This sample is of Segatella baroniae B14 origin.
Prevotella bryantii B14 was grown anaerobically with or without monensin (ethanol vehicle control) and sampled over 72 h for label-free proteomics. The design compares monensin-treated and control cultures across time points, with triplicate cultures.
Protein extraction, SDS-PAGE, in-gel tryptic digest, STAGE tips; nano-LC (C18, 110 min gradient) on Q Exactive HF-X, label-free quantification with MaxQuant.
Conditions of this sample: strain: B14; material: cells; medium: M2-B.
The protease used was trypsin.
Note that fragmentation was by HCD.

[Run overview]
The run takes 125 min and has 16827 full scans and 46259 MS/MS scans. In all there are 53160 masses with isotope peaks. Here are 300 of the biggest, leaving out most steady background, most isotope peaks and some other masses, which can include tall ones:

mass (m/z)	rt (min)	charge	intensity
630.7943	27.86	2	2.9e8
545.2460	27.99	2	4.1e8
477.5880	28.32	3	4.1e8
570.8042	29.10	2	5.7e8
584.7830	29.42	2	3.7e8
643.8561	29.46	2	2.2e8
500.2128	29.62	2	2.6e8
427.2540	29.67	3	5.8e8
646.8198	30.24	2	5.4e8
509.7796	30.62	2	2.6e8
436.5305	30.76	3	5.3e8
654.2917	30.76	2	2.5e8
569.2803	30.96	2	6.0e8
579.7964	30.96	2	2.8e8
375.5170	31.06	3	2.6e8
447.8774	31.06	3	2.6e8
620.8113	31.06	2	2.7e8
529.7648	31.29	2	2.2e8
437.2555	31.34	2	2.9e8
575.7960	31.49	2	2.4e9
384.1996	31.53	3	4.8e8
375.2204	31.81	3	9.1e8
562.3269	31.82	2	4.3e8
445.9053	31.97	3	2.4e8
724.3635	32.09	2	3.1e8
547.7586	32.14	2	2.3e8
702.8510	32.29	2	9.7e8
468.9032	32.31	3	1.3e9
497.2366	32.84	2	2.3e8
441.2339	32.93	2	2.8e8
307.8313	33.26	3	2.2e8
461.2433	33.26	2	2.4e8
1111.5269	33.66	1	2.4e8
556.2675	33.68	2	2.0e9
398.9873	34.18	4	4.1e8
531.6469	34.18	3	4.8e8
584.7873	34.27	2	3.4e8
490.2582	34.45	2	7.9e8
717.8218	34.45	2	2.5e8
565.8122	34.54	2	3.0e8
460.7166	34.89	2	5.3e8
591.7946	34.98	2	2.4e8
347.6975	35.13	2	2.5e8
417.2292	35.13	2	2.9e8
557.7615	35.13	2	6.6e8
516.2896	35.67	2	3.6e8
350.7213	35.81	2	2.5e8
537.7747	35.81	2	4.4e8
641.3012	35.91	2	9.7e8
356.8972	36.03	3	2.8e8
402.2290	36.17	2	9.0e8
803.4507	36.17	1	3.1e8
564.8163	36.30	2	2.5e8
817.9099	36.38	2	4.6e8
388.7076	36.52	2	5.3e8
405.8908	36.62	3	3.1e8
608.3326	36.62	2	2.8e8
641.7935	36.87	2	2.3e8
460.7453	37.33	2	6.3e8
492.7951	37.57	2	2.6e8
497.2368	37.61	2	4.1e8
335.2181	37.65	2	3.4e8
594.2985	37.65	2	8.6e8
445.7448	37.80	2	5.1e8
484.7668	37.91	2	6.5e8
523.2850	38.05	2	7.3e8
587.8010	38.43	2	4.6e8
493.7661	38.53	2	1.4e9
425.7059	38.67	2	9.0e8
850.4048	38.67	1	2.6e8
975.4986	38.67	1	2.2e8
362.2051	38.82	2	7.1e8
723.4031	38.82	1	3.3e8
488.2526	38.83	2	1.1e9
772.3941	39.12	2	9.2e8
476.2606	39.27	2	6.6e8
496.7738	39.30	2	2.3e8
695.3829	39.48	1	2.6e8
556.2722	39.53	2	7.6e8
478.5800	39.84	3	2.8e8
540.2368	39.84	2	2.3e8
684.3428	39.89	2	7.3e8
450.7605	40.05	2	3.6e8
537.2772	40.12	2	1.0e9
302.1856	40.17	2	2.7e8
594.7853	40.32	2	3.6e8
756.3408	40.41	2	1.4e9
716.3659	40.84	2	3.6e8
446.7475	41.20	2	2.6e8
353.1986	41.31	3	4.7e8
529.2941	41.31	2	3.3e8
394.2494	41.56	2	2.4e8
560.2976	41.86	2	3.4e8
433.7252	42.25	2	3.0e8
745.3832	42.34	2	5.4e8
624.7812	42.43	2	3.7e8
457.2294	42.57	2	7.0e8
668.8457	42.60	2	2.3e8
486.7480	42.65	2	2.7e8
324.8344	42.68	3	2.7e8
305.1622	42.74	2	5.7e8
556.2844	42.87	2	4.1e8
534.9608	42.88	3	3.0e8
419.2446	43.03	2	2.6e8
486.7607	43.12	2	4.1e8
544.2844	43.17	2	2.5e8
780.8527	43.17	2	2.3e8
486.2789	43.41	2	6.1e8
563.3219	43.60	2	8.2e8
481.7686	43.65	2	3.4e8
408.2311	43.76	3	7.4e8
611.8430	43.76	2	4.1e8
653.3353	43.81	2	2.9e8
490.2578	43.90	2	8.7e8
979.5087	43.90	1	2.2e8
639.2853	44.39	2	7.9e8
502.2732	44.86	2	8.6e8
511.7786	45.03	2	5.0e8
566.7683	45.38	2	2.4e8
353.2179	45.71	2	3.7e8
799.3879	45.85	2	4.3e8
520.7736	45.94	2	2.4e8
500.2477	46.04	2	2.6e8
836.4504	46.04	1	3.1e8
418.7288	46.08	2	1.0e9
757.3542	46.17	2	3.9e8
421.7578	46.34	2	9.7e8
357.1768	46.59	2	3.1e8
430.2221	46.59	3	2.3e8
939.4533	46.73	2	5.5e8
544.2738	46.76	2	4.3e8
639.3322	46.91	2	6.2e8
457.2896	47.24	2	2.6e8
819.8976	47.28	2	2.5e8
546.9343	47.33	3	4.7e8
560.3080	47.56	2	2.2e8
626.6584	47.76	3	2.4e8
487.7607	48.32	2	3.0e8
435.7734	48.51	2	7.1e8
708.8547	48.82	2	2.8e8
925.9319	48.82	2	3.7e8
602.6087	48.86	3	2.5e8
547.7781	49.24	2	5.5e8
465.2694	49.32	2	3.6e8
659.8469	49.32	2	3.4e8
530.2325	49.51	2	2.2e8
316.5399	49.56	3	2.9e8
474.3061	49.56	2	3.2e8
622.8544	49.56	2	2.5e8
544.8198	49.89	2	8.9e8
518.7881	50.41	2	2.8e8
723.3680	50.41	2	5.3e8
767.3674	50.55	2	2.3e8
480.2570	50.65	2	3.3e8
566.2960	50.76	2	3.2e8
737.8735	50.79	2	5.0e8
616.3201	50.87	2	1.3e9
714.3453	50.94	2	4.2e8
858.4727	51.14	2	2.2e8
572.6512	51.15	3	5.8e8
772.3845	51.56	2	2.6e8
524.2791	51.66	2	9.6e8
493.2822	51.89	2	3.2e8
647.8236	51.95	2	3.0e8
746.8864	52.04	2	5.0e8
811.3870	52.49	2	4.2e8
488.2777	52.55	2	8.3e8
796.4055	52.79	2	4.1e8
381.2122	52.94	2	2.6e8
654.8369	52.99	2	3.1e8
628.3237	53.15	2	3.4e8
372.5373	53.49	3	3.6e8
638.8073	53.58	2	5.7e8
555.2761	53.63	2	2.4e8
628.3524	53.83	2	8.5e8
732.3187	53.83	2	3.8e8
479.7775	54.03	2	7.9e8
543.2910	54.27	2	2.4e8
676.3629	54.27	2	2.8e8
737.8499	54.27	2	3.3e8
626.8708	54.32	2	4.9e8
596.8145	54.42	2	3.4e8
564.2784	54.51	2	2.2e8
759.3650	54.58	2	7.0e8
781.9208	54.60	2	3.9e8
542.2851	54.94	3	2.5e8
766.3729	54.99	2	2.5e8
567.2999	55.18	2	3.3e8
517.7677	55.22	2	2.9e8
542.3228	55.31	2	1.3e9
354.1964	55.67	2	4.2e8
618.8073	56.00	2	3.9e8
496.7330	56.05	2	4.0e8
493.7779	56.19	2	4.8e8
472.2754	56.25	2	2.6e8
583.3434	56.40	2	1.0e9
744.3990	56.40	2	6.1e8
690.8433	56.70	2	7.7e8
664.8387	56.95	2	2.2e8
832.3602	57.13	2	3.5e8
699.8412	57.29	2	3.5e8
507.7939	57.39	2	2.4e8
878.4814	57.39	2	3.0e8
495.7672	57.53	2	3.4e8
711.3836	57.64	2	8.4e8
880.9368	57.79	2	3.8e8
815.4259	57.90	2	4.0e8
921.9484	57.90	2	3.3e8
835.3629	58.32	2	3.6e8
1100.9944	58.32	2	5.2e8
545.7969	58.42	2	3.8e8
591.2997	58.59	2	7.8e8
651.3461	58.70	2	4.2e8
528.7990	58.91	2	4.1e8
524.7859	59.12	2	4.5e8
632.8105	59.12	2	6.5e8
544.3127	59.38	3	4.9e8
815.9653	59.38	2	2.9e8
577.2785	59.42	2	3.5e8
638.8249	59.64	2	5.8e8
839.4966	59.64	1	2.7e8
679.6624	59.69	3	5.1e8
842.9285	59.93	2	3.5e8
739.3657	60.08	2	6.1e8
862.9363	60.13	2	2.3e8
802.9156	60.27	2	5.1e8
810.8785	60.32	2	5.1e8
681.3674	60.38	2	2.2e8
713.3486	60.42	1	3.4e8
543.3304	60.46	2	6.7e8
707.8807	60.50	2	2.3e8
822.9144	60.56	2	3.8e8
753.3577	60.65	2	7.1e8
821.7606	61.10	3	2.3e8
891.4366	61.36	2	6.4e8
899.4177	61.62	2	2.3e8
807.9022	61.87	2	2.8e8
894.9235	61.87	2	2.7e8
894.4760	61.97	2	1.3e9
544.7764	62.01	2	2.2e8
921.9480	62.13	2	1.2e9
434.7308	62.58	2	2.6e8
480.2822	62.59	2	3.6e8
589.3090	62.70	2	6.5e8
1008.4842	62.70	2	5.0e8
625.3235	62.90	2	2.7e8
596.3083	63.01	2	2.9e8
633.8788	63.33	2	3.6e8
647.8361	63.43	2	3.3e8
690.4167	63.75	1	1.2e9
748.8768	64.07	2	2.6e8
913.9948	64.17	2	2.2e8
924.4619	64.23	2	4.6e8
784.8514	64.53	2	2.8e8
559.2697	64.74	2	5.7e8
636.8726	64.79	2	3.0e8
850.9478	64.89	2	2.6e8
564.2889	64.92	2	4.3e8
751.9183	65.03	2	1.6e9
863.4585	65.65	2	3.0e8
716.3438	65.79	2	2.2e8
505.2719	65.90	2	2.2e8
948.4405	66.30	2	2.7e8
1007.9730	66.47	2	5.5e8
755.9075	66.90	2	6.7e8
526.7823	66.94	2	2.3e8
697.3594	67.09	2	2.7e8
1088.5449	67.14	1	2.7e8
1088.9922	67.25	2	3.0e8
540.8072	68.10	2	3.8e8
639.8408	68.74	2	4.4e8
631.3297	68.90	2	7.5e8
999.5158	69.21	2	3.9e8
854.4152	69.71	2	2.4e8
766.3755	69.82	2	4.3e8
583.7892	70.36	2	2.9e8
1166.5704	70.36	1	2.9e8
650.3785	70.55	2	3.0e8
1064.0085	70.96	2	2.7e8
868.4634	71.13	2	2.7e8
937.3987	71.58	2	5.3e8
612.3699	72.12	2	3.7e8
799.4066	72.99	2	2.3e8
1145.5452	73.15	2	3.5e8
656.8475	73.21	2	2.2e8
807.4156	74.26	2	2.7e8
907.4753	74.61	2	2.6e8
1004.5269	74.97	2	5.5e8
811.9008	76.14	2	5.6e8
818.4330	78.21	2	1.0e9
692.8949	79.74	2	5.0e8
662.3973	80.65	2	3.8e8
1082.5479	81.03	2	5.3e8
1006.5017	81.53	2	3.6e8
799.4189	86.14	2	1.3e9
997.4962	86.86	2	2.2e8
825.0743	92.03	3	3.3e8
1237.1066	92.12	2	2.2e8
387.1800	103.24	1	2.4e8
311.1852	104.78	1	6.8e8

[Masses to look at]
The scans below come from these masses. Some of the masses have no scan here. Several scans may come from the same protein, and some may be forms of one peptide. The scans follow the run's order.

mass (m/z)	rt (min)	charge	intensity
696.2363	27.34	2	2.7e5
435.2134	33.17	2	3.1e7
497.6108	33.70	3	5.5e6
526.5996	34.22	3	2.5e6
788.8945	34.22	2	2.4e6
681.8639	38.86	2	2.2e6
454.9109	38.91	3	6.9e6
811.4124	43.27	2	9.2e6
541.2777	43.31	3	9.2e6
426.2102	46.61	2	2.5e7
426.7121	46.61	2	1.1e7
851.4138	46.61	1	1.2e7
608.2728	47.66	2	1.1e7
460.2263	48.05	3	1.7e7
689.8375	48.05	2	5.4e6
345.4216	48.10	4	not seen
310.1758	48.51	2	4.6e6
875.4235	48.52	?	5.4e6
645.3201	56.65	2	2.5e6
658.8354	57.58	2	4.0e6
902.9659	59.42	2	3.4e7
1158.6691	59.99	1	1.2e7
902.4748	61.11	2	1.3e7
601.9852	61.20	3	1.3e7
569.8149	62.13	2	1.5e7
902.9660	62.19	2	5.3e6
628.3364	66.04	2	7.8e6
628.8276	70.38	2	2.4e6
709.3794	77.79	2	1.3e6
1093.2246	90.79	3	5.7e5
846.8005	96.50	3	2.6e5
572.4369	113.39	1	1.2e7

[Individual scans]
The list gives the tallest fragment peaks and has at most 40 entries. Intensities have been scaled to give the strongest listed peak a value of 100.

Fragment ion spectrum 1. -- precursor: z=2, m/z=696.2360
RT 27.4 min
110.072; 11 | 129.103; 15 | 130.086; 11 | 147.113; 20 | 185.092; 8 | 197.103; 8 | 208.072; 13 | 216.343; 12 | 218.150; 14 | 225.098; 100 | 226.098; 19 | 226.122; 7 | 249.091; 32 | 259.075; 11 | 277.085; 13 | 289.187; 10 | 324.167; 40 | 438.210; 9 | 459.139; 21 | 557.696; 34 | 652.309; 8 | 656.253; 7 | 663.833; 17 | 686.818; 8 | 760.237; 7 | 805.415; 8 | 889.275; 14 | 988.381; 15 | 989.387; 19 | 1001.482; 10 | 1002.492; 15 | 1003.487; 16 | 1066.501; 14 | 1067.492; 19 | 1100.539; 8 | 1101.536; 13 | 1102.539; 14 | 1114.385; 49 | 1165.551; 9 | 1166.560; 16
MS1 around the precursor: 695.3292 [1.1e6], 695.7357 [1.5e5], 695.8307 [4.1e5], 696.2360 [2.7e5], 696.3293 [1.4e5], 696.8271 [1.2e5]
Fragment ions: nothing assigned
Interpretation: no peptide assigned

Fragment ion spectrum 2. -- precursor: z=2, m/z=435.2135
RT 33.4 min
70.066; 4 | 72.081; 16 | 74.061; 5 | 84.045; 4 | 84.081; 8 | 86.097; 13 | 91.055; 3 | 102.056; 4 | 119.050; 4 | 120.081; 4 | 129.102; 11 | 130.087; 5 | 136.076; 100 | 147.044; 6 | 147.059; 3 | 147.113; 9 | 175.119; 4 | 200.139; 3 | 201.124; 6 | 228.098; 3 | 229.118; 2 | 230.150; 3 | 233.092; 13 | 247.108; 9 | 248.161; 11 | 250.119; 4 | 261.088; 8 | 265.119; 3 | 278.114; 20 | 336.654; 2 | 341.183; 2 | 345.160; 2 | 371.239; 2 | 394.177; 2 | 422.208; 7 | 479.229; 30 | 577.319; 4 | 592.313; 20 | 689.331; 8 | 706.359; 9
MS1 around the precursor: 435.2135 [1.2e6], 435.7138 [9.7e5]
Fragment ions: T immonium 74.061; K-NH3 immonium 84.081; L/I immonium 86.097; y1-H2O 129.102; y1-NH3 130.087; Y immonium 136.076; y1 147.113; y2-H2O 230.150; y2 248.161; a2 250.119; b2-NH3 261.088; b2 278.114; int IGC[+71.0371] 345.160; y3 422.208; y4 479.229; y5 592.313; y6-NH3 689.331; y6 706.359
Interpretation: YNIGC[+71.0371]TK
Assignment confidence: very likely
Other candidates: -
From: Outer membrane protein beta-barrel domain-containing protein (PBR_2627, D8DYY2, Segatella baroniae)

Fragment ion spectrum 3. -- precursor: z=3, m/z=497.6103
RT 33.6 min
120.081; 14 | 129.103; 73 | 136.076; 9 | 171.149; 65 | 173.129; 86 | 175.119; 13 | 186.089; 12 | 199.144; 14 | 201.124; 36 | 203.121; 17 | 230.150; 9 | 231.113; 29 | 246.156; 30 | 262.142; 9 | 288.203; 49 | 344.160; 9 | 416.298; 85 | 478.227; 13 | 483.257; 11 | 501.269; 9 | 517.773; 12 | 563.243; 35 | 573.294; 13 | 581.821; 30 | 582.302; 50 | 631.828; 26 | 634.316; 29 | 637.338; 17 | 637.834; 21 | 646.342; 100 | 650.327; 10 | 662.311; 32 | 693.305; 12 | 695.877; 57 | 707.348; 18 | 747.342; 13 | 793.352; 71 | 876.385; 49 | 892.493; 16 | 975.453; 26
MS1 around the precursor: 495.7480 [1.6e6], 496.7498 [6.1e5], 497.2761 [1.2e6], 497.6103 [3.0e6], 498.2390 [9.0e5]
Fragment ions: y1-H2O 129.103; Y immonium 136.076; a2 171.149; b2 199.144; y3 416.298; y9++ 581.821; y10-H2O++ 637.338; y10-NH3++ 637.834; y10++ 646.342; y11++ 695.877; y7 892.493
Interpretation: VVENRPYTDLRK with an M+1 precursor
Assignment confidence: very likely
Other candidates: -
From: PorT (PBR_1109, D8E019, Segatella baroniae)

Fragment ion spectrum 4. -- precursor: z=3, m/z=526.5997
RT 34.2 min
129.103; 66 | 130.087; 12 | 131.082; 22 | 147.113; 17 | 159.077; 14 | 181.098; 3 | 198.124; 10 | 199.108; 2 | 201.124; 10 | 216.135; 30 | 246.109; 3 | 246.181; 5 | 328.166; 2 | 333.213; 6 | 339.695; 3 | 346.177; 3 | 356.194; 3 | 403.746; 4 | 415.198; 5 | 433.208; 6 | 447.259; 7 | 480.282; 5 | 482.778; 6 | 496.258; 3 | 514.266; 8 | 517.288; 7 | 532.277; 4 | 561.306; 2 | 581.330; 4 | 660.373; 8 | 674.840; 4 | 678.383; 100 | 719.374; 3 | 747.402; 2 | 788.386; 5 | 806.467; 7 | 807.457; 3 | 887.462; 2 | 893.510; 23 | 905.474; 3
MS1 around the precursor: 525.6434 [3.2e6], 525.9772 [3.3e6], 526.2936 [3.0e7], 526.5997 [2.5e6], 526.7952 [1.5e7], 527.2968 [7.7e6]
Fragment ions: y1-H2O 129.103; y1-NH3 130.087; y1 147.113; a2 201.124; y12++ 674.840
Interpretation: DLTADQNNKELSTK with an M+1 precursor
Assignment confidence: toss-up
Other candidates: SM[+15.9949]LSRTANNHFGVK (long shot)
More than one sequence is compatible with the scan.
From: PorT (PBR_1109, D8E019, Segatella baroniae), if the peptide is right

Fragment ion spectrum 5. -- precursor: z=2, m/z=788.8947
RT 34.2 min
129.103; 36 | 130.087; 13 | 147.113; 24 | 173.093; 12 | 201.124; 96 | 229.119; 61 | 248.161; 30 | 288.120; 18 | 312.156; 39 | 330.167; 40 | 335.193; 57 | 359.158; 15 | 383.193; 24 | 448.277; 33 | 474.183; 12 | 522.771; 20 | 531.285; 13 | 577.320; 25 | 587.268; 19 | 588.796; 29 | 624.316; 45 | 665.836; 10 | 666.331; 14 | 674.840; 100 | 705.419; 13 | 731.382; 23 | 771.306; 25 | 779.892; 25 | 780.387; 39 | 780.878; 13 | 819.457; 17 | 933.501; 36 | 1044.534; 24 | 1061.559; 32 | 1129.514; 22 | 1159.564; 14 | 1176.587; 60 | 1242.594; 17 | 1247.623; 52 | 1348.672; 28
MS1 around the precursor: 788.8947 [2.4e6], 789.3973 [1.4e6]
Fragment ions: y1-H2O 129.103; y1-NH3 130.087; y1 147.113; int TA 173.093; a2 201.124; b2 229.119; y2 248.161; int TAD 288.120; b3-H2O 312.156; b3 330.167; y3 335.193; b4-H2O 383.193; y4 448.277; y9-NH3++ 522.771; y9++ 531.285; y5 577.320; y10++ 588.796; y11++ 624.316; y12-H2O++ 665.836; y12-NH3++ 666.331; y12++ 674.840; y6 705.419; y13++ 731.382; parent-H2O++ 779.892; parent-NH3++ 780.387; y7 819.457; y8 933.501; y9-NH3 1044.534; y9 1061.559; b10 1129.514; y10-NH3 1159.564; y10 1176.587; b11 1242.594; y11 1247.623; y12 1348.672
Interpretation: DLTADQNNKELSTK
Assignment confidence: near certain
Other candidates: -
From: PorT (PBR_1109, D8E019, Segatella baroniae)

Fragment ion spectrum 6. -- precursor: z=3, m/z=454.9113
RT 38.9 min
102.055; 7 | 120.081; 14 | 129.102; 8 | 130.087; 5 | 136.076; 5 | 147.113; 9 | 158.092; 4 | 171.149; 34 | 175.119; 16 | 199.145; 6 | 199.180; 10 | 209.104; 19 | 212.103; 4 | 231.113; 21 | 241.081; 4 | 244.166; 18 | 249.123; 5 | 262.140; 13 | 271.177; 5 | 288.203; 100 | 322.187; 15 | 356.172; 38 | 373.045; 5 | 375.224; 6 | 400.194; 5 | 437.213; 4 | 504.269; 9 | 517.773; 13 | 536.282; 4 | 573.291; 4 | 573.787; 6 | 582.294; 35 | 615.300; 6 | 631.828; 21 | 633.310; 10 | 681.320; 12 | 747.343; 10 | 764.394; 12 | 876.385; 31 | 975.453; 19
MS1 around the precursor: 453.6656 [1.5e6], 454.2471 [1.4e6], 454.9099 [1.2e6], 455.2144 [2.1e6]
Fragment ions: E immonium 102.055; Y immonium 136.076; y1-NH3 158.092; a2 171.149; y1 175.119; b2 199.145; y2-NH3 271.177; y2 288.203; int ENR 400.194; y8++ 517.773; y9-H2O++ 573.291; y9-H2O++ isotope 573.787; y9++ 582.294; y10++ 631.828; y6 764.394
Interpretation: VVENRPYTDLR with an M+1 precursor
Assignment confidence: near certain
Other candidates: -
From: PorT (PBR_1109, D8E019, Segatella baroniae)

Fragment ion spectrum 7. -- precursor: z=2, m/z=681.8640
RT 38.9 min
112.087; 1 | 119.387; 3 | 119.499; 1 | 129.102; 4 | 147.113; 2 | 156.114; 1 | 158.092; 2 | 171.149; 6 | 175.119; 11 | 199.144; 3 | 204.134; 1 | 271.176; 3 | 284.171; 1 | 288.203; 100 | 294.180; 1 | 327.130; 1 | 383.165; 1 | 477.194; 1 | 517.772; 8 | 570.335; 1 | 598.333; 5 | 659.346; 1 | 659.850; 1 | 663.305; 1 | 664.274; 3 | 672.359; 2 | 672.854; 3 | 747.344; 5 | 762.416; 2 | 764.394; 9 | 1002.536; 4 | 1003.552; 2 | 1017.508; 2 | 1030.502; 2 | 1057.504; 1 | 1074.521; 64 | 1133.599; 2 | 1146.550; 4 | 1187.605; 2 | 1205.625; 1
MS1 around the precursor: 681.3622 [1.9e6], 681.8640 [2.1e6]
Fragment ions: R-NH3 immonium 112.087; y1-NH3 158.092; a2 171.149; y1 175.119; b2 199.144; y2-NH3 271.176; y2 288.203; y8++ 517.772; a5 570.335; b5 598.333; parent-H2O++ 672.359; parent-NH3++ 672.854; y6 764.394; y8-NH3 1017.508; b9-NH3 1057.504; b9 1074.521; y9-NH3 1146.550; b10 1187.605
Interpretation: VVENRPYTDLR with an M+1 precursor
Assignment confidence: near certain
Other candidates: -
From: PorT (PBR_1109, D8E019, Segatella baroniae)

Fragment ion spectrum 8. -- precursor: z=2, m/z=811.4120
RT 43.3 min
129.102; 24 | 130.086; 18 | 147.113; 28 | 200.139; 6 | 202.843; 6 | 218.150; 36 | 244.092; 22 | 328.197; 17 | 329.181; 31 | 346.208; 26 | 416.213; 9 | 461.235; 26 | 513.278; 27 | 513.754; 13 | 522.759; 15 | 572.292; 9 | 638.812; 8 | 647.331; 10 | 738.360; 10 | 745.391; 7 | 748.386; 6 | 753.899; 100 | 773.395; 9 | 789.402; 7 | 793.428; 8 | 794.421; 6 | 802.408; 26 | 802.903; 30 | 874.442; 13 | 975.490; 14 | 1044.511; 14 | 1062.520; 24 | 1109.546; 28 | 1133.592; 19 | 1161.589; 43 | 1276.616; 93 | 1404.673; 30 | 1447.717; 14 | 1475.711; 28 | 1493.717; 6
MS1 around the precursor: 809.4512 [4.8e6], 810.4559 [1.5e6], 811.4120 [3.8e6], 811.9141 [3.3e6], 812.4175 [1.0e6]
Fragment ions: y1-H2O 129.102; y1-NH3 130.086; y1 147.113; y2-H2O 200.139; y2 218.150; b3 244.092; y3-H2O 328.197; y3-NH3 329.181; y3 346.208; y8-H2O++ 416.213; y4 461.235; b5 513.278; b10-H2O++ 522.759; b11-H2O++ 572.292; b12++ 638.812; y6 647.331; b14++ 738.360; y14-NH3++ 745.391; y7 748.386; y14++ 753.899; b7 773.395; parent-H2O++ 802.408; parent-NH3++ 802.903; b8 874.442; b9 975.490; b10-H2O 1044.511; b10 1062.520; y10 1109.546; a11 1133.592; b11 1161.589; b12 1276.616; b13 1404.673; a14 1447.717; b14 1475.711
Interpretation: DGALRPYTTSVDQAK
Assignment confidence: near certain
Other candidates: -
From: PorT (PBR_1109, D8E019, Segatella baroniae)

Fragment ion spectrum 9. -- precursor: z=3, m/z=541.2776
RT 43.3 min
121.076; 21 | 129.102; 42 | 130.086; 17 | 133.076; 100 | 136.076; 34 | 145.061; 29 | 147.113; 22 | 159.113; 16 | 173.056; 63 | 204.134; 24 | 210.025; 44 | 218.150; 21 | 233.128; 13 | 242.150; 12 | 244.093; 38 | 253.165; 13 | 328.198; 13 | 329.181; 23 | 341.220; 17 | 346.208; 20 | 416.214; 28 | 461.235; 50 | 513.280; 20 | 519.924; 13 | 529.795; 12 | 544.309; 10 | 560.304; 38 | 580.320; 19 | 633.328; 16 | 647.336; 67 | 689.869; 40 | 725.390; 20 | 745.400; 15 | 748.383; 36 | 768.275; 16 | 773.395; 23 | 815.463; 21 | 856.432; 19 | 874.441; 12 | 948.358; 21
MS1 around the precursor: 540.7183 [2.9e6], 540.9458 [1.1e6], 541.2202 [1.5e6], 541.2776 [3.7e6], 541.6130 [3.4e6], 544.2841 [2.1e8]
Same neutral mass as scan 8, at another charge and at about the same time. Recurring here: that scan's b7, b8, y1, y2, y3, y4, y6 and y7.
Fragment ions: y1-H2O 129.102; y1-NH3 130.086; Y immonium 136.076; a2 145.061; y1 147.113; b2 173.056; y2 218.150; int GAL 242.150; b3 244.093; y3-H2O 328.198; y3-NH3 329.181; y3 346.208; y8-H2O++ 416.214; y4 461.235; b5 513.280; y5 560.304; y11++ 633.328; y6 647.336; y12++ 689.869; y13++ 725.390; a7 745.400; y7 748.383; b7 773.395; b8-H2O 856.432; b8 874.441
Interpretation: DGALRPYTTSVDQAK
Assignment confidence: near certain
Other candidates: -
From: PorT (PBR_1109, D8E019, Segatella baroniae)

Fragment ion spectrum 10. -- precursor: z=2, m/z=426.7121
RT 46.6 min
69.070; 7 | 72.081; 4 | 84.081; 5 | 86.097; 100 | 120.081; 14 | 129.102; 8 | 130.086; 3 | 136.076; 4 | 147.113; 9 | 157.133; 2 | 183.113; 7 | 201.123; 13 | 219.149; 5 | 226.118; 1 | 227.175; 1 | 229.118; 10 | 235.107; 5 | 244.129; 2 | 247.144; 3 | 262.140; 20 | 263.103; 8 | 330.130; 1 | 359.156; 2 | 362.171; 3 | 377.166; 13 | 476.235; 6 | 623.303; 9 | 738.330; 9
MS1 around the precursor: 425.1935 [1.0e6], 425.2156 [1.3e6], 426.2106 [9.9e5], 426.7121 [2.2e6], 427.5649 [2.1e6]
Fragment ions: V immonium 72.081; K-NH3 immonium 84.081; L/I immonium 86.097; F immonium 120.081; y1-H2O 129.102; y1-NH3 130.086; y1 147.113; a2 201.123; int FV-CO 219.149; b2 229.118; int DF-CO 235.107; y2-H2O 244.129; int FV 247.144; y2 262.140; int DF 263.103; int VDD 330.130; y3-H2O 359.156; int DFV 362.171; y3 377.166; y4 476.235; y5 623.303; y6 738.330
Interpretation: IDFVDDK with an M+1 precursor
Assignment confidence: near certain
Other candidates: -
From: Outer membrane protein beta-barrel domain-containing protein (PBR_2627, D8DYY2, Segatella baroniae)

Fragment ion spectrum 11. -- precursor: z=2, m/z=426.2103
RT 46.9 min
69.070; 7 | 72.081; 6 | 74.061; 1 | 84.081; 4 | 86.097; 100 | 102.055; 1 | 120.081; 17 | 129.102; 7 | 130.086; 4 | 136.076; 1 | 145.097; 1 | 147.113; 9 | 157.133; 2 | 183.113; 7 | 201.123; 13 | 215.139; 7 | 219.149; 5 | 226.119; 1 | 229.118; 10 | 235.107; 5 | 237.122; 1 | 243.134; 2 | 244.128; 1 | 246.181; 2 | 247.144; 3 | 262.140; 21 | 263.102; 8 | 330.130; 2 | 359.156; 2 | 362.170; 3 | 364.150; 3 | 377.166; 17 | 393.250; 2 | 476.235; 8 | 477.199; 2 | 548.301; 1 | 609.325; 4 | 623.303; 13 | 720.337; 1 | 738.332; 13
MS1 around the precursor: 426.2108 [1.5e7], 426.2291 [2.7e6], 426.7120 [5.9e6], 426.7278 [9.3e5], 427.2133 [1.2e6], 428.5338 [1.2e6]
Fragment ions: V immonium 72.081; K-NH3 immonium 84.081; L/I immonium 86.097; F immonium 120.081; y1-H2O 129.102; y1-NH3 130.086; y1 147.113; a2 201.123; int FV-CO 219.149; b2 229.118; int DF-CO 235.107; y2-H2O 244.128; int FV 247.144; y2 262.140; int DF 263.102; int VDD 330.130; y3-H2O 359.156; int DFV 362.170; y3 377.166; y4 476.235; int DFVD 477.199; y5 623.303; y6 738.332
Interpretation: IDFVDDK
Assignment confidence: near certain
Other candidates: -
From: Outer membrane protein beta-barrel domain-containing protein (PBR_2627, D8DYY2, Segatella baroniae)

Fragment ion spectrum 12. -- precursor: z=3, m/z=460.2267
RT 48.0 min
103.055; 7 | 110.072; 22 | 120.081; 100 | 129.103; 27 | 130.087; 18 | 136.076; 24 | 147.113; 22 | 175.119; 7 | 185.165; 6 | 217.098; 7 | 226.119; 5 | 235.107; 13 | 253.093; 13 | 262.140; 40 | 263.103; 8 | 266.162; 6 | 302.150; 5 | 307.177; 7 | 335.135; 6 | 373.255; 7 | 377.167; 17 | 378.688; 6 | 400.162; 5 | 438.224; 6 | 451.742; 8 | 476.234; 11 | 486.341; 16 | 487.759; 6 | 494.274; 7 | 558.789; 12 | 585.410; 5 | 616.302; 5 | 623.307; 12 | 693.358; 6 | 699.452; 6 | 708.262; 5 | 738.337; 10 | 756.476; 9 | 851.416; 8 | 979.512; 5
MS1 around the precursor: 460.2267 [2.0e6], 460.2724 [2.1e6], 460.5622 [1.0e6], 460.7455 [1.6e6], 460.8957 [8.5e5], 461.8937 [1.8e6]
Relative to scan 11, this peptide measures about 527.25 Da heavier. The peaks in common include that scan's y1, y2, y3, y4, y5 and y6.
Fragment ions: H immonium 110.072; F immonium 120.081; y1-H2O 129.103; y1-NH3 130.087; y1 147.113; a2 235.107; int DH 253.093; y2 262.140; b2 263.103; int HK 266.162; y3 377.167; b6++ 378.688; b3 400.162; y4 476.234; int DHKI 494.274; y9++ 558.789; y10++ 616.302; y5 623.307; y6 738.337; y7 851.416; y8 979.512
Interpretation: FDHKIDFVDDK
Assignment confidence: near certain
Other candidates: -
From: Outer membrane protein beta-barrel domain-containing protein (PBR_2627, D8DYY2, Segatella baroniae)

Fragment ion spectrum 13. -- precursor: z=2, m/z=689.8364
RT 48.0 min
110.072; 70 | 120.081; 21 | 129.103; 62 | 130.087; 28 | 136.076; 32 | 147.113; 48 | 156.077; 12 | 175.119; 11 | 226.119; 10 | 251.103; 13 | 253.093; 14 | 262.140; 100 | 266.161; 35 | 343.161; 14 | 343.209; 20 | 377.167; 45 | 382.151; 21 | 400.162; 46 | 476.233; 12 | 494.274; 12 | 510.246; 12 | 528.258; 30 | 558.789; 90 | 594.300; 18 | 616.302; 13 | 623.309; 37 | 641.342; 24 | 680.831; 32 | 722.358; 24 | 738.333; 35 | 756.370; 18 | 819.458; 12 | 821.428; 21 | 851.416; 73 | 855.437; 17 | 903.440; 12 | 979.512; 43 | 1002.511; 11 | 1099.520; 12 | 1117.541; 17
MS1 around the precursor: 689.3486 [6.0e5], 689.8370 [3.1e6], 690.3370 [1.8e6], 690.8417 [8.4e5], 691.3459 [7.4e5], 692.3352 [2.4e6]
The same neutral mass as scan 12, at another charge and at about the same time. The peaks in common include that scan's y3, y4, y5, y6, y7, y8, y9++ and y10++.
Fragment ions: H immonium 110.072; F immonium 120.081; y1-H2O 129.103; y1-NH3 130.087; y1 147.113; int DH 253.093; y2 262.140; int HK 266.161; y3 377.167; b3-H2O 382.151; b3 400.162; y4 476.233; int DHKI 494.274; b4-H2O 510.246; b4 528.258; y9++ 558.789; y10++ 616.302; y5 623.309; b5 641.342; parent-H2O++ 680.831; y6 738.333; b6 756.370; y7 851.416; b7 903.440; y8 979.512; b8 1002.511; b9-H2O 1099.520; b9 1117.541
Interpretation: FDHKIDFVDDK
Assignment confidence: near certain
Other candidates: -
From: Outer membrane protein beta-barrel domain-containing protein (PBR_2627, D8DYY2, Segatella baroniae)

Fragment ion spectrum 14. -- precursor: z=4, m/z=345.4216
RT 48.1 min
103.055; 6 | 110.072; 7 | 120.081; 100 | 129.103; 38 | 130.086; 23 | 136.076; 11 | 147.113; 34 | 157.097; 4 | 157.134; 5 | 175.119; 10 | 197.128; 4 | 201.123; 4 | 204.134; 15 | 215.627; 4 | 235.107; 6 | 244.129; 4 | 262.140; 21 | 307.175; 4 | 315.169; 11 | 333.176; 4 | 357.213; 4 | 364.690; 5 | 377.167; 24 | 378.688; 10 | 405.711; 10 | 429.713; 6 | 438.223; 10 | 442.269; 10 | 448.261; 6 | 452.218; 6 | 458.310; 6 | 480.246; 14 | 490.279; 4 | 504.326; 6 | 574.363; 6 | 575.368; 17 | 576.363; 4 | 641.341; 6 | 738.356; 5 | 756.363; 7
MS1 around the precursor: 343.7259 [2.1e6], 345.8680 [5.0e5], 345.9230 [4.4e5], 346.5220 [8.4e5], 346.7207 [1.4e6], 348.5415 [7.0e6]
The same neutral mass as scan 13, in a different charge state and at about the same time. Shared peaks include scan 13's b5, b6, y1, y2 and y3.
Fragment ions: H immonium 110.072; F immonium 120.081; y1-H2O 129.103; y1-NH3 130.086; y1 147.113; a2 235.107; y2-H2O 244.129; y2 262.140; int KID 357.213; y3 377.167; b6++ 378.688; b7++ 452.218; b5 641.341; b6-H2O 738.356; b6 756.363
Interpretation: FDHKIDFVDDK
Assignment confidence: near certain
Other candidates: -
From: Outer membrane protein beta-barrel domain-containing protein (PBR_2627, D8DYY2, Segatella baroniae)

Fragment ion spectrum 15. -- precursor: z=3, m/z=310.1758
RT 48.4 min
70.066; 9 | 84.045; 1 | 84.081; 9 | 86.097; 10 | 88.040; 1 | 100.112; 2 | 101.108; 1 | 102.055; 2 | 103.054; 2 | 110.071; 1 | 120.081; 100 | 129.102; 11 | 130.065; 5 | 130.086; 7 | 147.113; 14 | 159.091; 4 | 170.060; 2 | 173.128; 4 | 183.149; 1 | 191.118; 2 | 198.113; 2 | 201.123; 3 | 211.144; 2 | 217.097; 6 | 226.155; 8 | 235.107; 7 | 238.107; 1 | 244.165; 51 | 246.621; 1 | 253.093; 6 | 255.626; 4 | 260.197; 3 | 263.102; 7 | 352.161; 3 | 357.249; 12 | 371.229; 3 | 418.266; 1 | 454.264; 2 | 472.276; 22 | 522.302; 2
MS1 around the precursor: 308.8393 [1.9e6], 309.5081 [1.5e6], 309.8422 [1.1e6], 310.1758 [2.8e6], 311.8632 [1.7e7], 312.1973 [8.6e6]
Fragment ions: nothing assigned
Interpretation: unassigned

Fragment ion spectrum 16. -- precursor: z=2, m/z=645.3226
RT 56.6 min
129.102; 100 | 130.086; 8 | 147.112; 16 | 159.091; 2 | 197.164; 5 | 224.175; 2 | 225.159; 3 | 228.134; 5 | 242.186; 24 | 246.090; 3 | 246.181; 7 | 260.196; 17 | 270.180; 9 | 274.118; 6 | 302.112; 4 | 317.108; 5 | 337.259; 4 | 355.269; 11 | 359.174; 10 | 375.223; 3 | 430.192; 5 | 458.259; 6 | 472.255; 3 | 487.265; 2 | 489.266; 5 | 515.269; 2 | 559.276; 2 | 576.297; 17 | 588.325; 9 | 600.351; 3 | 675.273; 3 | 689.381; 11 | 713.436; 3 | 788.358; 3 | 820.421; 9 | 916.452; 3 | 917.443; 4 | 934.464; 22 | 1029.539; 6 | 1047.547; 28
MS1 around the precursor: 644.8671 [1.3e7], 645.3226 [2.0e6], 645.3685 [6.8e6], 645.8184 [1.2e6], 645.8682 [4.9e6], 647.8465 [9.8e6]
Fragment ions: y1-H2O 129.102; y1-NH3 130.086; y1 147.112; W immonium 159.091; y2 246.181; a2 274.118; b2 302.112; y4 458.259
Interpretation: DWNTWKPDVK with an M+1 precursor
Assignment confidence: likely
Other candidates: -
From: Uncharacterized protein (PBR_0736, D8DT57, Segatella baroniae), if the peptide is right

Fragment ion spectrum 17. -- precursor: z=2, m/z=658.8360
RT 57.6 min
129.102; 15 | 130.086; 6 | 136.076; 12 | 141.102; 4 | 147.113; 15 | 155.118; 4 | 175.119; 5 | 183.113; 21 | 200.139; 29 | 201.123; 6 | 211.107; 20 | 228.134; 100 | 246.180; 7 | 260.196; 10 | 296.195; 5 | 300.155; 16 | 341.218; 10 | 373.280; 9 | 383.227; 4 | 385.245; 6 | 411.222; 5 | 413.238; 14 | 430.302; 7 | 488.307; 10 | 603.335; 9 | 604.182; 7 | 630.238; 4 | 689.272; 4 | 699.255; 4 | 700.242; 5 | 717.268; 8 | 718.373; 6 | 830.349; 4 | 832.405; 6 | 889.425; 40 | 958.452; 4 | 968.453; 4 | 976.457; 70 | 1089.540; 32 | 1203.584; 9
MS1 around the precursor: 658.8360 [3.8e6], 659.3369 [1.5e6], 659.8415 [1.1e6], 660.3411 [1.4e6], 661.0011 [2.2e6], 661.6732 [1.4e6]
Fragment ions: y1-H2O 129.102; y1-NH3 130.086; y1 147.113; int LS-H2O 183.113; a2 200.139; int LS 201.123; b2-NH3 211.107; b2 228.134; y2 260.196; b3 341.218; y3 373.280; b4-NH3 411.222; y4 488.307; y5 603.335; y7 832.405; y8 889.425; y9-H2O 958.452; y9 976.457; y10 1089.540; y11 1203.584
Interpretation: INLSGNDDDILK
Assignment confidence: near certain
Other candidates: -
From: PorT (PBR_1109, D8E019, Segatella baroniae)

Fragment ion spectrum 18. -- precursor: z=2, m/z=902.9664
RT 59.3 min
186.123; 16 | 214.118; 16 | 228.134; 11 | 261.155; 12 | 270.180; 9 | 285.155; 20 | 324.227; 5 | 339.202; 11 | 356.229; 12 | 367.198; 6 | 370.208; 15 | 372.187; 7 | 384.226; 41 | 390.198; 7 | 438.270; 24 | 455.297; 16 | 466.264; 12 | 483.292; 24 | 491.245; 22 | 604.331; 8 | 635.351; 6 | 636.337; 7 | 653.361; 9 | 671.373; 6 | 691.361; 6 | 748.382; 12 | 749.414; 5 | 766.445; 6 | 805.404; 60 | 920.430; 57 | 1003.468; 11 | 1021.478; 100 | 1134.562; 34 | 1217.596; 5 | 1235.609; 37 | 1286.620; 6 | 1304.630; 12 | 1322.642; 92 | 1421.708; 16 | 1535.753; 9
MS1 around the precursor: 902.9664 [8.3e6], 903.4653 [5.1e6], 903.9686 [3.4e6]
Fragment ions: int NV-CO 186.123; int NV 214.118; int IN 228.134; y2 261.155; b3 270.180; int GIN 285.155; a4 356.229; b4-NH3 367.198; y3-H2O 372.187; b4 384.226; y3 390.198; a5 455.297; b5-NH3 466.264; b5 483.292; y4 491.245; y5 604.331; b7-H2O 653.361; b7 671.373; y6 691.361; y7 748.382; b8-H2O 766.445; y8 805.404; y9 920.430; y10-H2O 1003.468; y10 1021.478; y11 1134.562; y12-H2O 1217.596; y12 1235.609; y13-H2O 1304.630; y13 1322.642; y14 1421.708; y15 1535.753
Interpretation: VGINVSTITN[+0.9840]GGSLTENK
Assignment confidence: near certain
Other candidates: -
From: Outer membrane protein beta-barrel domain-containing protein (PBR_2627, D8DYY2, Segatella baroniae)

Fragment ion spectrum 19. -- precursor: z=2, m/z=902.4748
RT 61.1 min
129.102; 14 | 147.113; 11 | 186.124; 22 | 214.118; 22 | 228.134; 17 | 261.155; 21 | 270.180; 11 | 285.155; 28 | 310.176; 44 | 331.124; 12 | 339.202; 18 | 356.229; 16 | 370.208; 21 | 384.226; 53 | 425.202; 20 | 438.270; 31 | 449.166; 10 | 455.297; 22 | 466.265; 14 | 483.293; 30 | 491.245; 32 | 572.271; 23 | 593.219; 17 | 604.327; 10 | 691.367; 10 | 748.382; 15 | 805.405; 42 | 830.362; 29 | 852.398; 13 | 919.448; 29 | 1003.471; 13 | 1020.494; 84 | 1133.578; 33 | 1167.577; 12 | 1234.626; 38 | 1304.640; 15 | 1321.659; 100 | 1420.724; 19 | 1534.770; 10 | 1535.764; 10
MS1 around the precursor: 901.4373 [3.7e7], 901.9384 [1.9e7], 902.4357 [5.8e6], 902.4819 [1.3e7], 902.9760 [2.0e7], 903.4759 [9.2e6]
Against scan 18, the neutral mass is about 0.98 Da lighter. Recurring here: that scan's b4, b5, y2, y4, y5, y6, y7 and y8. Shifted by that mass: that scan's y9 to 919.448, y10 to 1020.494, y11 to 1133.578, y12 to 1234.626, y13 to 1321.659.
Fragment ions: a2 129.102; y1 147.113; int NV-CO 186.124; int NV 214.118; int IN 228.134; y2 261.155; b3 270.180; int GIN 285.155; a4 356.229; b4 384.226; a5 455.297; b5-NH3 466.265; b5 483.293; y4 491.245; y5 604.327; y6 691.367; y7 748.382; y8 805.405; y9 919.448; y10-NH3 1003.471; y10 1020.494; y11 1133.578; y12 1234.626; y13-NH3 1304.640; y13 1321.659; y14 1420.724; y15 1534.770; y15 isotope 1535.764
Interpretation: VGINVSTITNGGSLTENK
Assignment confidence: near certain
Other candidates: -
From: Outer membrane protein beta-barrel domain-containing protein (PBR_2627, D8DYY2, Segatella baroniae)

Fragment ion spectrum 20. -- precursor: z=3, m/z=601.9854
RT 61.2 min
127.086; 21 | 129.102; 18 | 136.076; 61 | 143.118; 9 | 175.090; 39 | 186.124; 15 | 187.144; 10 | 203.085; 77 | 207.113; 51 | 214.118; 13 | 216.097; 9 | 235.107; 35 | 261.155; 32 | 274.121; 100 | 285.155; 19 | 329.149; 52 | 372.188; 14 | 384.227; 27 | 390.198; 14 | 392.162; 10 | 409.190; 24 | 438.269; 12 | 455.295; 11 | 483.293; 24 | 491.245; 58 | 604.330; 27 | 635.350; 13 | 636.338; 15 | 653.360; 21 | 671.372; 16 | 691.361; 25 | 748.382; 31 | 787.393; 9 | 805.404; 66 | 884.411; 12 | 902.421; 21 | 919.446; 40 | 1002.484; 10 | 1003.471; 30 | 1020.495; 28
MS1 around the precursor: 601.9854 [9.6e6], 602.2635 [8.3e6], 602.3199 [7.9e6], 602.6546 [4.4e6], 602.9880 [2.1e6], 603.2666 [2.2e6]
The same neutral mass as scan 19, at another charge and at about the same time. Shared peaks include that scan's y2, y4, y5, y6, y7, y8, y9 and y10.
Fragment ions: a2 129.102; int NV-CO 186.124; int NV 214.118; int TN 216.097; y2 261.155; int GIN 285.155; y3-H2O 372.188; b4 384.227; y3 390.198; a5 455.295; b5 483.293; y4 491.245; y5 604.330; b7-H2O 653.360; b7 671.372; y6 691.361; y7 748.382; y8-H2O 787.393; y8 805.404; y9-NH3 902.421; y9 919.446; y10-H2O 1002.484; y10-NH3 1003.471; y10 1020.495
Interpretation: VGINVSTITNGGSLTENK
Assignment confidence: near certain
Other candidates: -
From: Outer membrane protein beta-barrel domain-containing protein (PBR_2627, D8DYY2, Segatella baroniae)

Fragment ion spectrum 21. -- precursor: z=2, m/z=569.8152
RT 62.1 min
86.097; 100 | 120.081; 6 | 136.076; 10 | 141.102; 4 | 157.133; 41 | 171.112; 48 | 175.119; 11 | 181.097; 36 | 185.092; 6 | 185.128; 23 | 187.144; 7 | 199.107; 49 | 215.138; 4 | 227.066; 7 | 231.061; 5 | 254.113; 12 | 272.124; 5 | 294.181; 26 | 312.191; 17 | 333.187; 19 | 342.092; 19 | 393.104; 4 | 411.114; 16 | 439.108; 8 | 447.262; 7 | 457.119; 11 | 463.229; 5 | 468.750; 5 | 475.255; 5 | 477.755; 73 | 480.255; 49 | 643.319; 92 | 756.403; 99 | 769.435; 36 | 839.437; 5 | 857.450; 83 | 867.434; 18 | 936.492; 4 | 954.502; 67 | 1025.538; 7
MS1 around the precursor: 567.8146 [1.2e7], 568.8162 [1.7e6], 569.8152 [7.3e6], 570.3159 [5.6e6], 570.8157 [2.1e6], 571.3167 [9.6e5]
Fragment ions: L/I immonium 86.097; F immonium 120.081; Y immonium 136.076; a2 157.133; int PT-CO 171.112; y1 175.119; int PT-H2O 181.097; b2 185.128; int TL-CO 187.144; int PT 199.107; int TL 215.138; int PTL-H2O 294.181; int PTL 312.191; y3 333.187; y4-NH3 463.229; y8-H2O++ 468.750; int PTLY 475.255; y8++ 477.755; y4 480.255; y5 643.319; y6 756.403; y7-H2O 839.437; y7 857.450; y8-H2O 936.492; y8 954.502; y9 1025.538
Interpretation: IAPTLYFGTR
Assignment confidence: near certain
Other candidates: -
From: PorT (PBR_1109, D8E019, Segatella baroniae)

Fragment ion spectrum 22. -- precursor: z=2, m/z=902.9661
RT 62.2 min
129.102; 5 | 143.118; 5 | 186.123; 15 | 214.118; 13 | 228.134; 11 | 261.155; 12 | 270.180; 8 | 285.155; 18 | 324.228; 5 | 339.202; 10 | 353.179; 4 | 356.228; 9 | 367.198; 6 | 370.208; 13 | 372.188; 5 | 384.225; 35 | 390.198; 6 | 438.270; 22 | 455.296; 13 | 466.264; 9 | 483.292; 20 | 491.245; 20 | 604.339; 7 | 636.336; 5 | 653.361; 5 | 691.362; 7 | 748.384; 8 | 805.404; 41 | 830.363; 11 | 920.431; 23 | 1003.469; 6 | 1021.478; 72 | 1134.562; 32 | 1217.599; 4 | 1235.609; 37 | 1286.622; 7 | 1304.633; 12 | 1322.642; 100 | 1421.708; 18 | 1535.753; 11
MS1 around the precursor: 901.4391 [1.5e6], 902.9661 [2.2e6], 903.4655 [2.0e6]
The same precursor as scan 18, but 3 min later. Recurring here: scan 18's y8, y9, y10, y11, y12, y13, y14 and y15.
Fragment ions: a2 129.102; int NV-CO 186.123; int NV 214.118; int IN 228.134; y2 261.155; b3 270.180; int GIN 285.155; a4 356.228; b4-NH3 367.198; y3-H2O 372.188; b4 384.225; y3 390.198; a5 455.296; b5-NH3 466.264; b5 483.292; y4 491.245; b7-H2O 653.361; y6 691.362; y7 748.384; y8 805.404; y9 920.431; y10-H2O 1003.469; y10 1021.478; y11 1134.562; y12-H2O 1217.599; y12 1235.609; y13-H2O 1304.633; y13 1322.642; y14 1421.708; y15 1535.753
Interpretation: VGINVSTITN[+0.9840]GGSLTENK
Assignment confidence: near certain
Other candidates: -
From: Outer membrane protein beta-barrel domain-containing protein (PBR_2627, D8DYY2, Segatella baroniae)

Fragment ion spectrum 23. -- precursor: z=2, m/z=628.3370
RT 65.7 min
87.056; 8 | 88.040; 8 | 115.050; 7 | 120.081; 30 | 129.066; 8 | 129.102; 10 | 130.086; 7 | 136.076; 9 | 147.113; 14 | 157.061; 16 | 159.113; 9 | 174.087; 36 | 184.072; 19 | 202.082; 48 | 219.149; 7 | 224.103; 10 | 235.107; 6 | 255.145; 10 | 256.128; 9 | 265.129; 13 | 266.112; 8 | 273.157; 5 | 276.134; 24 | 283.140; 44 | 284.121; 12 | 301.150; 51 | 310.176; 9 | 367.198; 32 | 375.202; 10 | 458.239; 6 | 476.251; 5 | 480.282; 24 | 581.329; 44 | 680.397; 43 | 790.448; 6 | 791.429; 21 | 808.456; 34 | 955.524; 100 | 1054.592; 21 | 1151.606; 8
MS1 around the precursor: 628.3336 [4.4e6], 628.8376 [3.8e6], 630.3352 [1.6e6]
Fragment ions: a1 87.056; F immonium 120.081; y1-H2O 129.102; y1-NH3 130.086; Y immonium 136.076; y1 147.113; a2 174.087; b2-H2O 184.072; b2 202.082; a3 273.157; int FQ 276.134; b3-H2O 283.140; b3-NH3 284.121; b3 301.150; y2 310.176; y3 367.198; int VFQ 375.202; int FQVT 476.251; y4 480.282; y5 581.329; y6 680.397; y7-H2O 790.448; y7-NH3 791.429; y7 808.456; y8 955.524; y9 1054.592
Interpretation: NSVFQVTLGYK
Assignment confidence: near certain
Other candidates: -
From: Outer membrane protein beta-barrel domain-containing protein (PBR_2627, D8DYY2, Segatella baroniae)

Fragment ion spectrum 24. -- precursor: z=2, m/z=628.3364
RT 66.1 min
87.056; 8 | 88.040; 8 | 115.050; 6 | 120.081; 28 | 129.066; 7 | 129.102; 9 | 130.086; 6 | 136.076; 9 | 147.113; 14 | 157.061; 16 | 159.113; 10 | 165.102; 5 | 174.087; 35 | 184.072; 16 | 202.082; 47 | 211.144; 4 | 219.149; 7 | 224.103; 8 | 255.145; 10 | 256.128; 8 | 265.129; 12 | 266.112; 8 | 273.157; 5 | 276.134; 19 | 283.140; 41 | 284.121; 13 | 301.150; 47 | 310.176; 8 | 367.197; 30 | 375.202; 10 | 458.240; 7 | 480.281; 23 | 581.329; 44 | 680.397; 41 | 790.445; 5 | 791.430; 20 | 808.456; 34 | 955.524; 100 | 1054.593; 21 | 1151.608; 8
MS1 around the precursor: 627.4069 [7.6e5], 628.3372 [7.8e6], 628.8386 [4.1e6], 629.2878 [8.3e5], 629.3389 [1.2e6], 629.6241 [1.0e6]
The same precursor as scan 23 and at about the same time. The peaks in common include that scan's y2, y3, y4, y5, y6, y7, y8 and y9.
Fragment ions: a1 87.056; F immonium 120.081; y1-H2O 129.102; y1-NH3 130.086; Y immonium 136.076; y1 147.113; a2 174.087; b2-H2O 184.072; b2 202.082; a3 273.157; int FQ 276.134; b3-H2O 283.140; b3-NH3 284.121; b3 301.150; y2 310.176; y3 367.197; int VFQ 375.202; y4 480.281; y5 581.329; y6 680.397; y7-H2O 790.445; y7-NH3 791.430; y7 808.456; y8 955.524; y9 1054.593
Interpretation: NSVFQVTLGYK
Assignment confidence: near certain
Other candidates: -
From: Outer membrane protein beta-barrel domain-containing protein (PBR_2627, D8DYY2, Segatella baroniae)

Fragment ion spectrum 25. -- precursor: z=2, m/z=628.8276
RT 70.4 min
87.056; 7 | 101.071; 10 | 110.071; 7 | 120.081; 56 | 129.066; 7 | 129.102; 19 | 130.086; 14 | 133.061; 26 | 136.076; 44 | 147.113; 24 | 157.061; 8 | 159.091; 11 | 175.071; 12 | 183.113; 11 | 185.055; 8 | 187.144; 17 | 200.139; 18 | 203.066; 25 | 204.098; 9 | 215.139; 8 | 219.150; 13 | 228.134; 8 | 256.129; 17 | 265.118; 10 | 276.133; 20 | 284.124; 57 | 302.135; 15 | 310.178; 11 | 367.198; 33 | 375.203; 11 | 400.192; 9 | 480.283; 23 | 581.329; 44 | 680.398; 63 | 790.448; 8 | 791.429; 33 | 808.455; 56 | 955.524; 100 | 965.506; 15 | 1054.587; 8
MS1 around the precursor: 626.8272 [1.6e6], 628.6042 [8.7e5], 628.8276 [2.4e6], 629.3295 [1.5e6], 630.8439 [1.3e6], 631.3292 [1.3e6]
Relative to scan 23, the neutral mass is about 0.98 Da heavier. Shared peaks include that scan's y2, y3, y4, y5, y6, y7, y8 and y9. Shifted by that mass: that scan's b2 to 203.066, b3 to 302.135.
Fragment ions: Q immonium 101.071; F immonium 120.081; y1-H2O 129.102; y1-NH3 130.086; Y immonium 136.076; y1 147.113; a2 175.071; b2-H2O 185.055; int TL-CO 187.144; int QV-CO 200.139; b2 203.066; int TL 215.139; int QV 228.134; int FQ 276.133; b3-H2O 284.124; b3 302.135; y2 310.178; y3 367.198; int VFQ 375.203; y4 480.283; y5 581.329; y6 680.398; y7-H2O 790.448; y7-NH3 791.429; y7 808.455; y8 955.524; y9 1054.587
Interpretation: N[+0.9840]SVFQVTLGYK
Assignment confidence: near certain
Other candidates: -
From: Outer membrane protein beta-barrel domain-containing protein (PBR_2627, D8DYY2, Segatella baroniae)

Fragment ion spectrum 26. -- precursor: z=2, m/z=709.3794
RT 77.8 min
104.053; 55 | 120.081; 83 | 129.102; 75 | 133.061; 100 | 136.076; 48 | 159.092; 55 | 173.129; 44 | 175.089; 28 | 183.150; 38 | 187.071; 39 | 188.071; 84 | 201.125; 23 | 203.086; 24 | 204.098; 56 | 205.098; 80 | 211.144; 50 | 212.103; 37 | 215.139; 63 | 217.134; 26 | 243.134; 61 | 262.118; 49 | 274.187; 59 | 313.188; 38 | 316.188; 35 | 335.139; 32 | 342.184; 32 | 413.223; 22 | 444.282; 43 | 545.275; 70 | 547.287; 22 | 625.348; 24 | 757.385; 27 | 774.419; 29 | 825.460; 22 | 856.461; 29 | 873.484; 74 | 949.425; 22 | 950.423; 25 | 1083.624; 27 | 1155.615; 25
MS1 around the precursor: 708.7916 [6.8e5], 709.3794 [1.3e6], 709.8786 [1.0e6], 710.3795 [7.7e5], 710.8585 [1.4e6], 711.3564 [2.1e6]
Fragment ions: M immonium 104.053; a2 129.102; y1 133.061; Y immonium 136.076; y2-NH3 187.071; y2 204.098; y3 335.139; int PIM 342.184; int PIMA 413.223; y5 545.275; b5 547.287; b7-NH3 757.385; b7 774.419; b8-NH3 856.461; b8 873.484; b10 1083.624
Interpretation: VGINYINVPIMAN
Assignment confidence: near certain
Other candidates: -
From: Outer membrane protein beta-barrel domain-containing protein (PBR_2627, D8DYY2, Segatella baroniae)

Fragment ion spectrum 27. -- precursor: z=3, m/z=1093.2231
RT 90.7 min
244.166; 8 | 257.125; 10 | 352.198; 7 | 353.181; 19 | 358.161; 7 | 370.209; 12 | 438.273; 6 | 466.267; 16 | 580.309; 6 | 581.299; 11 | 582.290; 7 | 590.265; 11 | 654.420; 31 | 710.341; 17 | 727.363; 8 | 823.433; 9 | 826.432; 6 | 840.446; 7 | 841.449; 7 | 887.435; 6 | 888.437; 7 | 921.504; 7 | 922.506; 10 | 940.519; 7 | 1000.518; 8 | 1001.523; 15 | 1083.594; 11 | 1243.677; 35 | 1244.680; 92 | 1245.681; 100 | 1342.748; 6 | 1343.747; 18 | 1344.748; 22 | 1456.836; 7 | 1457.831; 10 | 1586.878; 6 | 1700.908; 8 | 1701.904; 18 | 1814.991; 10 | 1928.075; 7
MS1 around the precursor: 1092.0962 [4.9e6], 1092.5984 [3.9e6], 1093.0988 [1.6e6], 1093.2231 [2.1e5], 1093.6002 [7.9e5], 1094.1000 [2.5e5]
Fragment ions: y6 710.341
Interpretation: VGFVGGLEGEYQVNNLLSLSAAAIYSQQGYK with an M+2 precursor
Assignment confidence: long shot
Other candidates: MYYDTAITSFSVGTLKRHVTTASGEDSIVK (long shot)
More than one sequence is compatible with the scan.
From: Outer membrane protein beta-barrel domain-containing protein (PBR_2627, D8DYY2, Segatella baroniae), if the peptide is right

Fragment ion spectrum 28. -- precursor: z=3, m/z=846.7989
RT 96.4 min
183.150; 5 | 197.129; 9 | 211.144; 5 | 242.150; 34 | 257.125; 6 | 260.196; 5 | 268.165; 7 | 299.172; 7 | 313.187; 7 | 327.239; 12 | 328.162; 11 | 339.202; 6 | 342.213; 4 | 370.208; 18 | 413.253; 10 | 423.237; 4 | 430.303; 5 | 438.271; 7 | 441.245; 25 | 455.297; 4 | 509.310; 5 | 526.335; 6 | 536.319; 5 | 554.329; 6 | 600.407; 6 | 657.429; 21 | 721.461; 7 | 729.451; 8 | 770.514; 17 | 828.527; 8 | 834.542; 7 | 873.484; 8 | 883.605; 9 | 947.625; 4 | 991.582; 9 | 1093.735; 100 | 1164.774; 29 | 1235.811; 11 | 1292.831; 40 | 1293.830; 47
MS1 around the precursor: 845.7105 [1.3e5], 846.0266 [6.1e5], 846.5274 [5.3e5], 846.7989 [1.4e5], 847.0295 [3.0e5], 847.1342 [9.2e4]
Fragment ions: y2 260.196; y7 729.451; y8 828.527; b8 873.484; y9 991.582
Interpretation: VGINYINVPIMANFYVVEGLALK with an M+1 precursor
Assignment confidence: toss-up
Other candidates: -
From: Outer membrane protein beta-barrel domain-containing protein (PBR_2627, D8DYY2, Segatella baroniae), if the peptide is right

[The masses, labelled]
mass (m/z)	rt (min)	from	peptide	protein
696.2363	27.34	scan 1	unknown	-
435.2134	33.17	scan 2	YNIGC[+71.0371]TK	Outer membrane protein beta-barrel domain-containing protein (D8DYY2)
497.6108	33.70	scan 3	VVENRPYTDLRK with an M+1 precursor	PorT (D8E019)
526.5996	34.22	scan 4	DLTADQNNKELSTK with an M+1 precursor (uncertain)	PorT (D8E019), if the peptide is right
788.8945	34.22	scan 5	DLTADQNNKELSTK	PorT (D8E019)
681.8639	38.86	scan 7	VVENRPYTDLR with an M+1 precursor	PorT (D8E019)
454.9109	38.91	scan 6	VVENRPYTDLR with an M+1 precursor	PorT (D8E019)
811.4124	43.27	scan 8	DGALRPYTTSVDQAK	PorT (D8E019)
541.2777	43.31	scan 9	DGALRPYTTSVDQAK	PorT (D8E019)
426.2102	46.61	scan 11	IDFVDDK	Outer membrane protein beta-barrel domain-containing protein (D8DYY2)
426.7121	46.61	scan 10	IDFVDDK with an M+1 precursor	Outer membrane protein beta-barrel domain-containing protein (D8DYY2)
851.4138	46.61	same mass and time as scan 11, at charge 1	IDFVDDK	Outer membrane protein beta-barrel domain-containing protein (D8DYY2)
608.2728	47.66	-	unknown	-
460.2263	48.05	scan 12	FDHKIDFVDDK	Outer membrane protein beta-barrel domain-containing protein (D8DYY2)
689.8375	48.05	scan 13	FDHKIDFVDDK	Outer membrane protein beta-barrel domain-containing protein (D8DYY2)
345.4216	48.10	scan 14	FDHKIDFVDDK	Outer membrane protein beta-barrel domain-containing protein (D8DYY2)
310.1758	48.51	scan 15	unknown	-
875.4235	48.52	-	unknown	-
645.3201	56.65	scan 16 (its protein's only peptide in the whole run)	DWNTWKPDVK with an M+1 precursor (uncertain)	Uncharacterized protein (D8DT57), if the peptide is right (rests on one peptide)
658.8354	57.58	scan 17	INLSGNDDDILK	PorT (D8E019)
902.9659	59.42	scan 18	VGINVSTITN[+0.9840]GGSLTENK	Outer membrane protein beta-barrel domain-containing protein (D8DYY2)
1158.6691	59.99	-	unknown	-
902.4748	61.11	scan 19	VGINVSTITNGGSLTENK	Outer membrane protein beta-barrel domain-containing protein (D8DYY2)
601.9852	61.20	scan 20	VGINVSTITNGGSLTENK	Outer membrane protein beta-barrel domain-containing protein (D8DYY2)
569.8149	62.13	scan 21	IAPTLYFGTR	PorT (D8E019)
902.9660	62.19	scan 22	VGINVSTITN[+0.9840]GGSLTENK	Outer membrane protein beta-barrel domain-containing protein (D8DYY2)
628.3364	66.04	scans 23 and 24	NSVFQVTLGYK	Outer membrane protein beta-barrel domain-containing protein (D8DYY2)
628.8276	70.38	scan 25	N[+0.9840]SVFQVTLGYK	Outer membrane protein beta-barrel domain-containing protein (D8DYY2)
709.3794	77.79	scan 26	VGINYINVPIMAN	Outer membrane protein beta-barrel domain-containing protein (D8DYY2)
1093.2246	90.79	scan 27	VGFVGGLEGEYQVNNLLSLSAAAIYSQQGYK with an M+2 precursor (only a guess)	Outer membrane protein beta-barrel domain-containing protein (D8DYY2), if the peptide is right
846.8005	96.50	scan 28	VGINYINVPIMANFYVVEGLALK with an M+1 precursor (uncertain)	Outer membrane protein beta-barrel domain-containing protein (D8DYY2), if the peptide is right
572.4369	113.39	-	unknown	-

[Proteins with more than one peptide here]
- Scans 2, 10, 11, 12, 13, 14, 18, 19, 20, 22, 23, 24, 25 and 26: 6 peptides of Outer membrane protein beta-barrel domain-containing protein (PBR_2627, D8DYY2, Segatella baroniae). These scans cover residues 32-49, 81-104, 154-160 and 169-179 of its 182 residues. Scans 27 and 28 may belong here too.
- Scans 3, 5, 6, 7, 8, 9, 17 and 21: 6 peptides of PorT (PBR_1109, D8E019, Segatella baroniae). These scans cover residues 24-35, 100-109, 115-128, 165-176 and 223-237 of its 248 residues. Scan 4 may belong here too.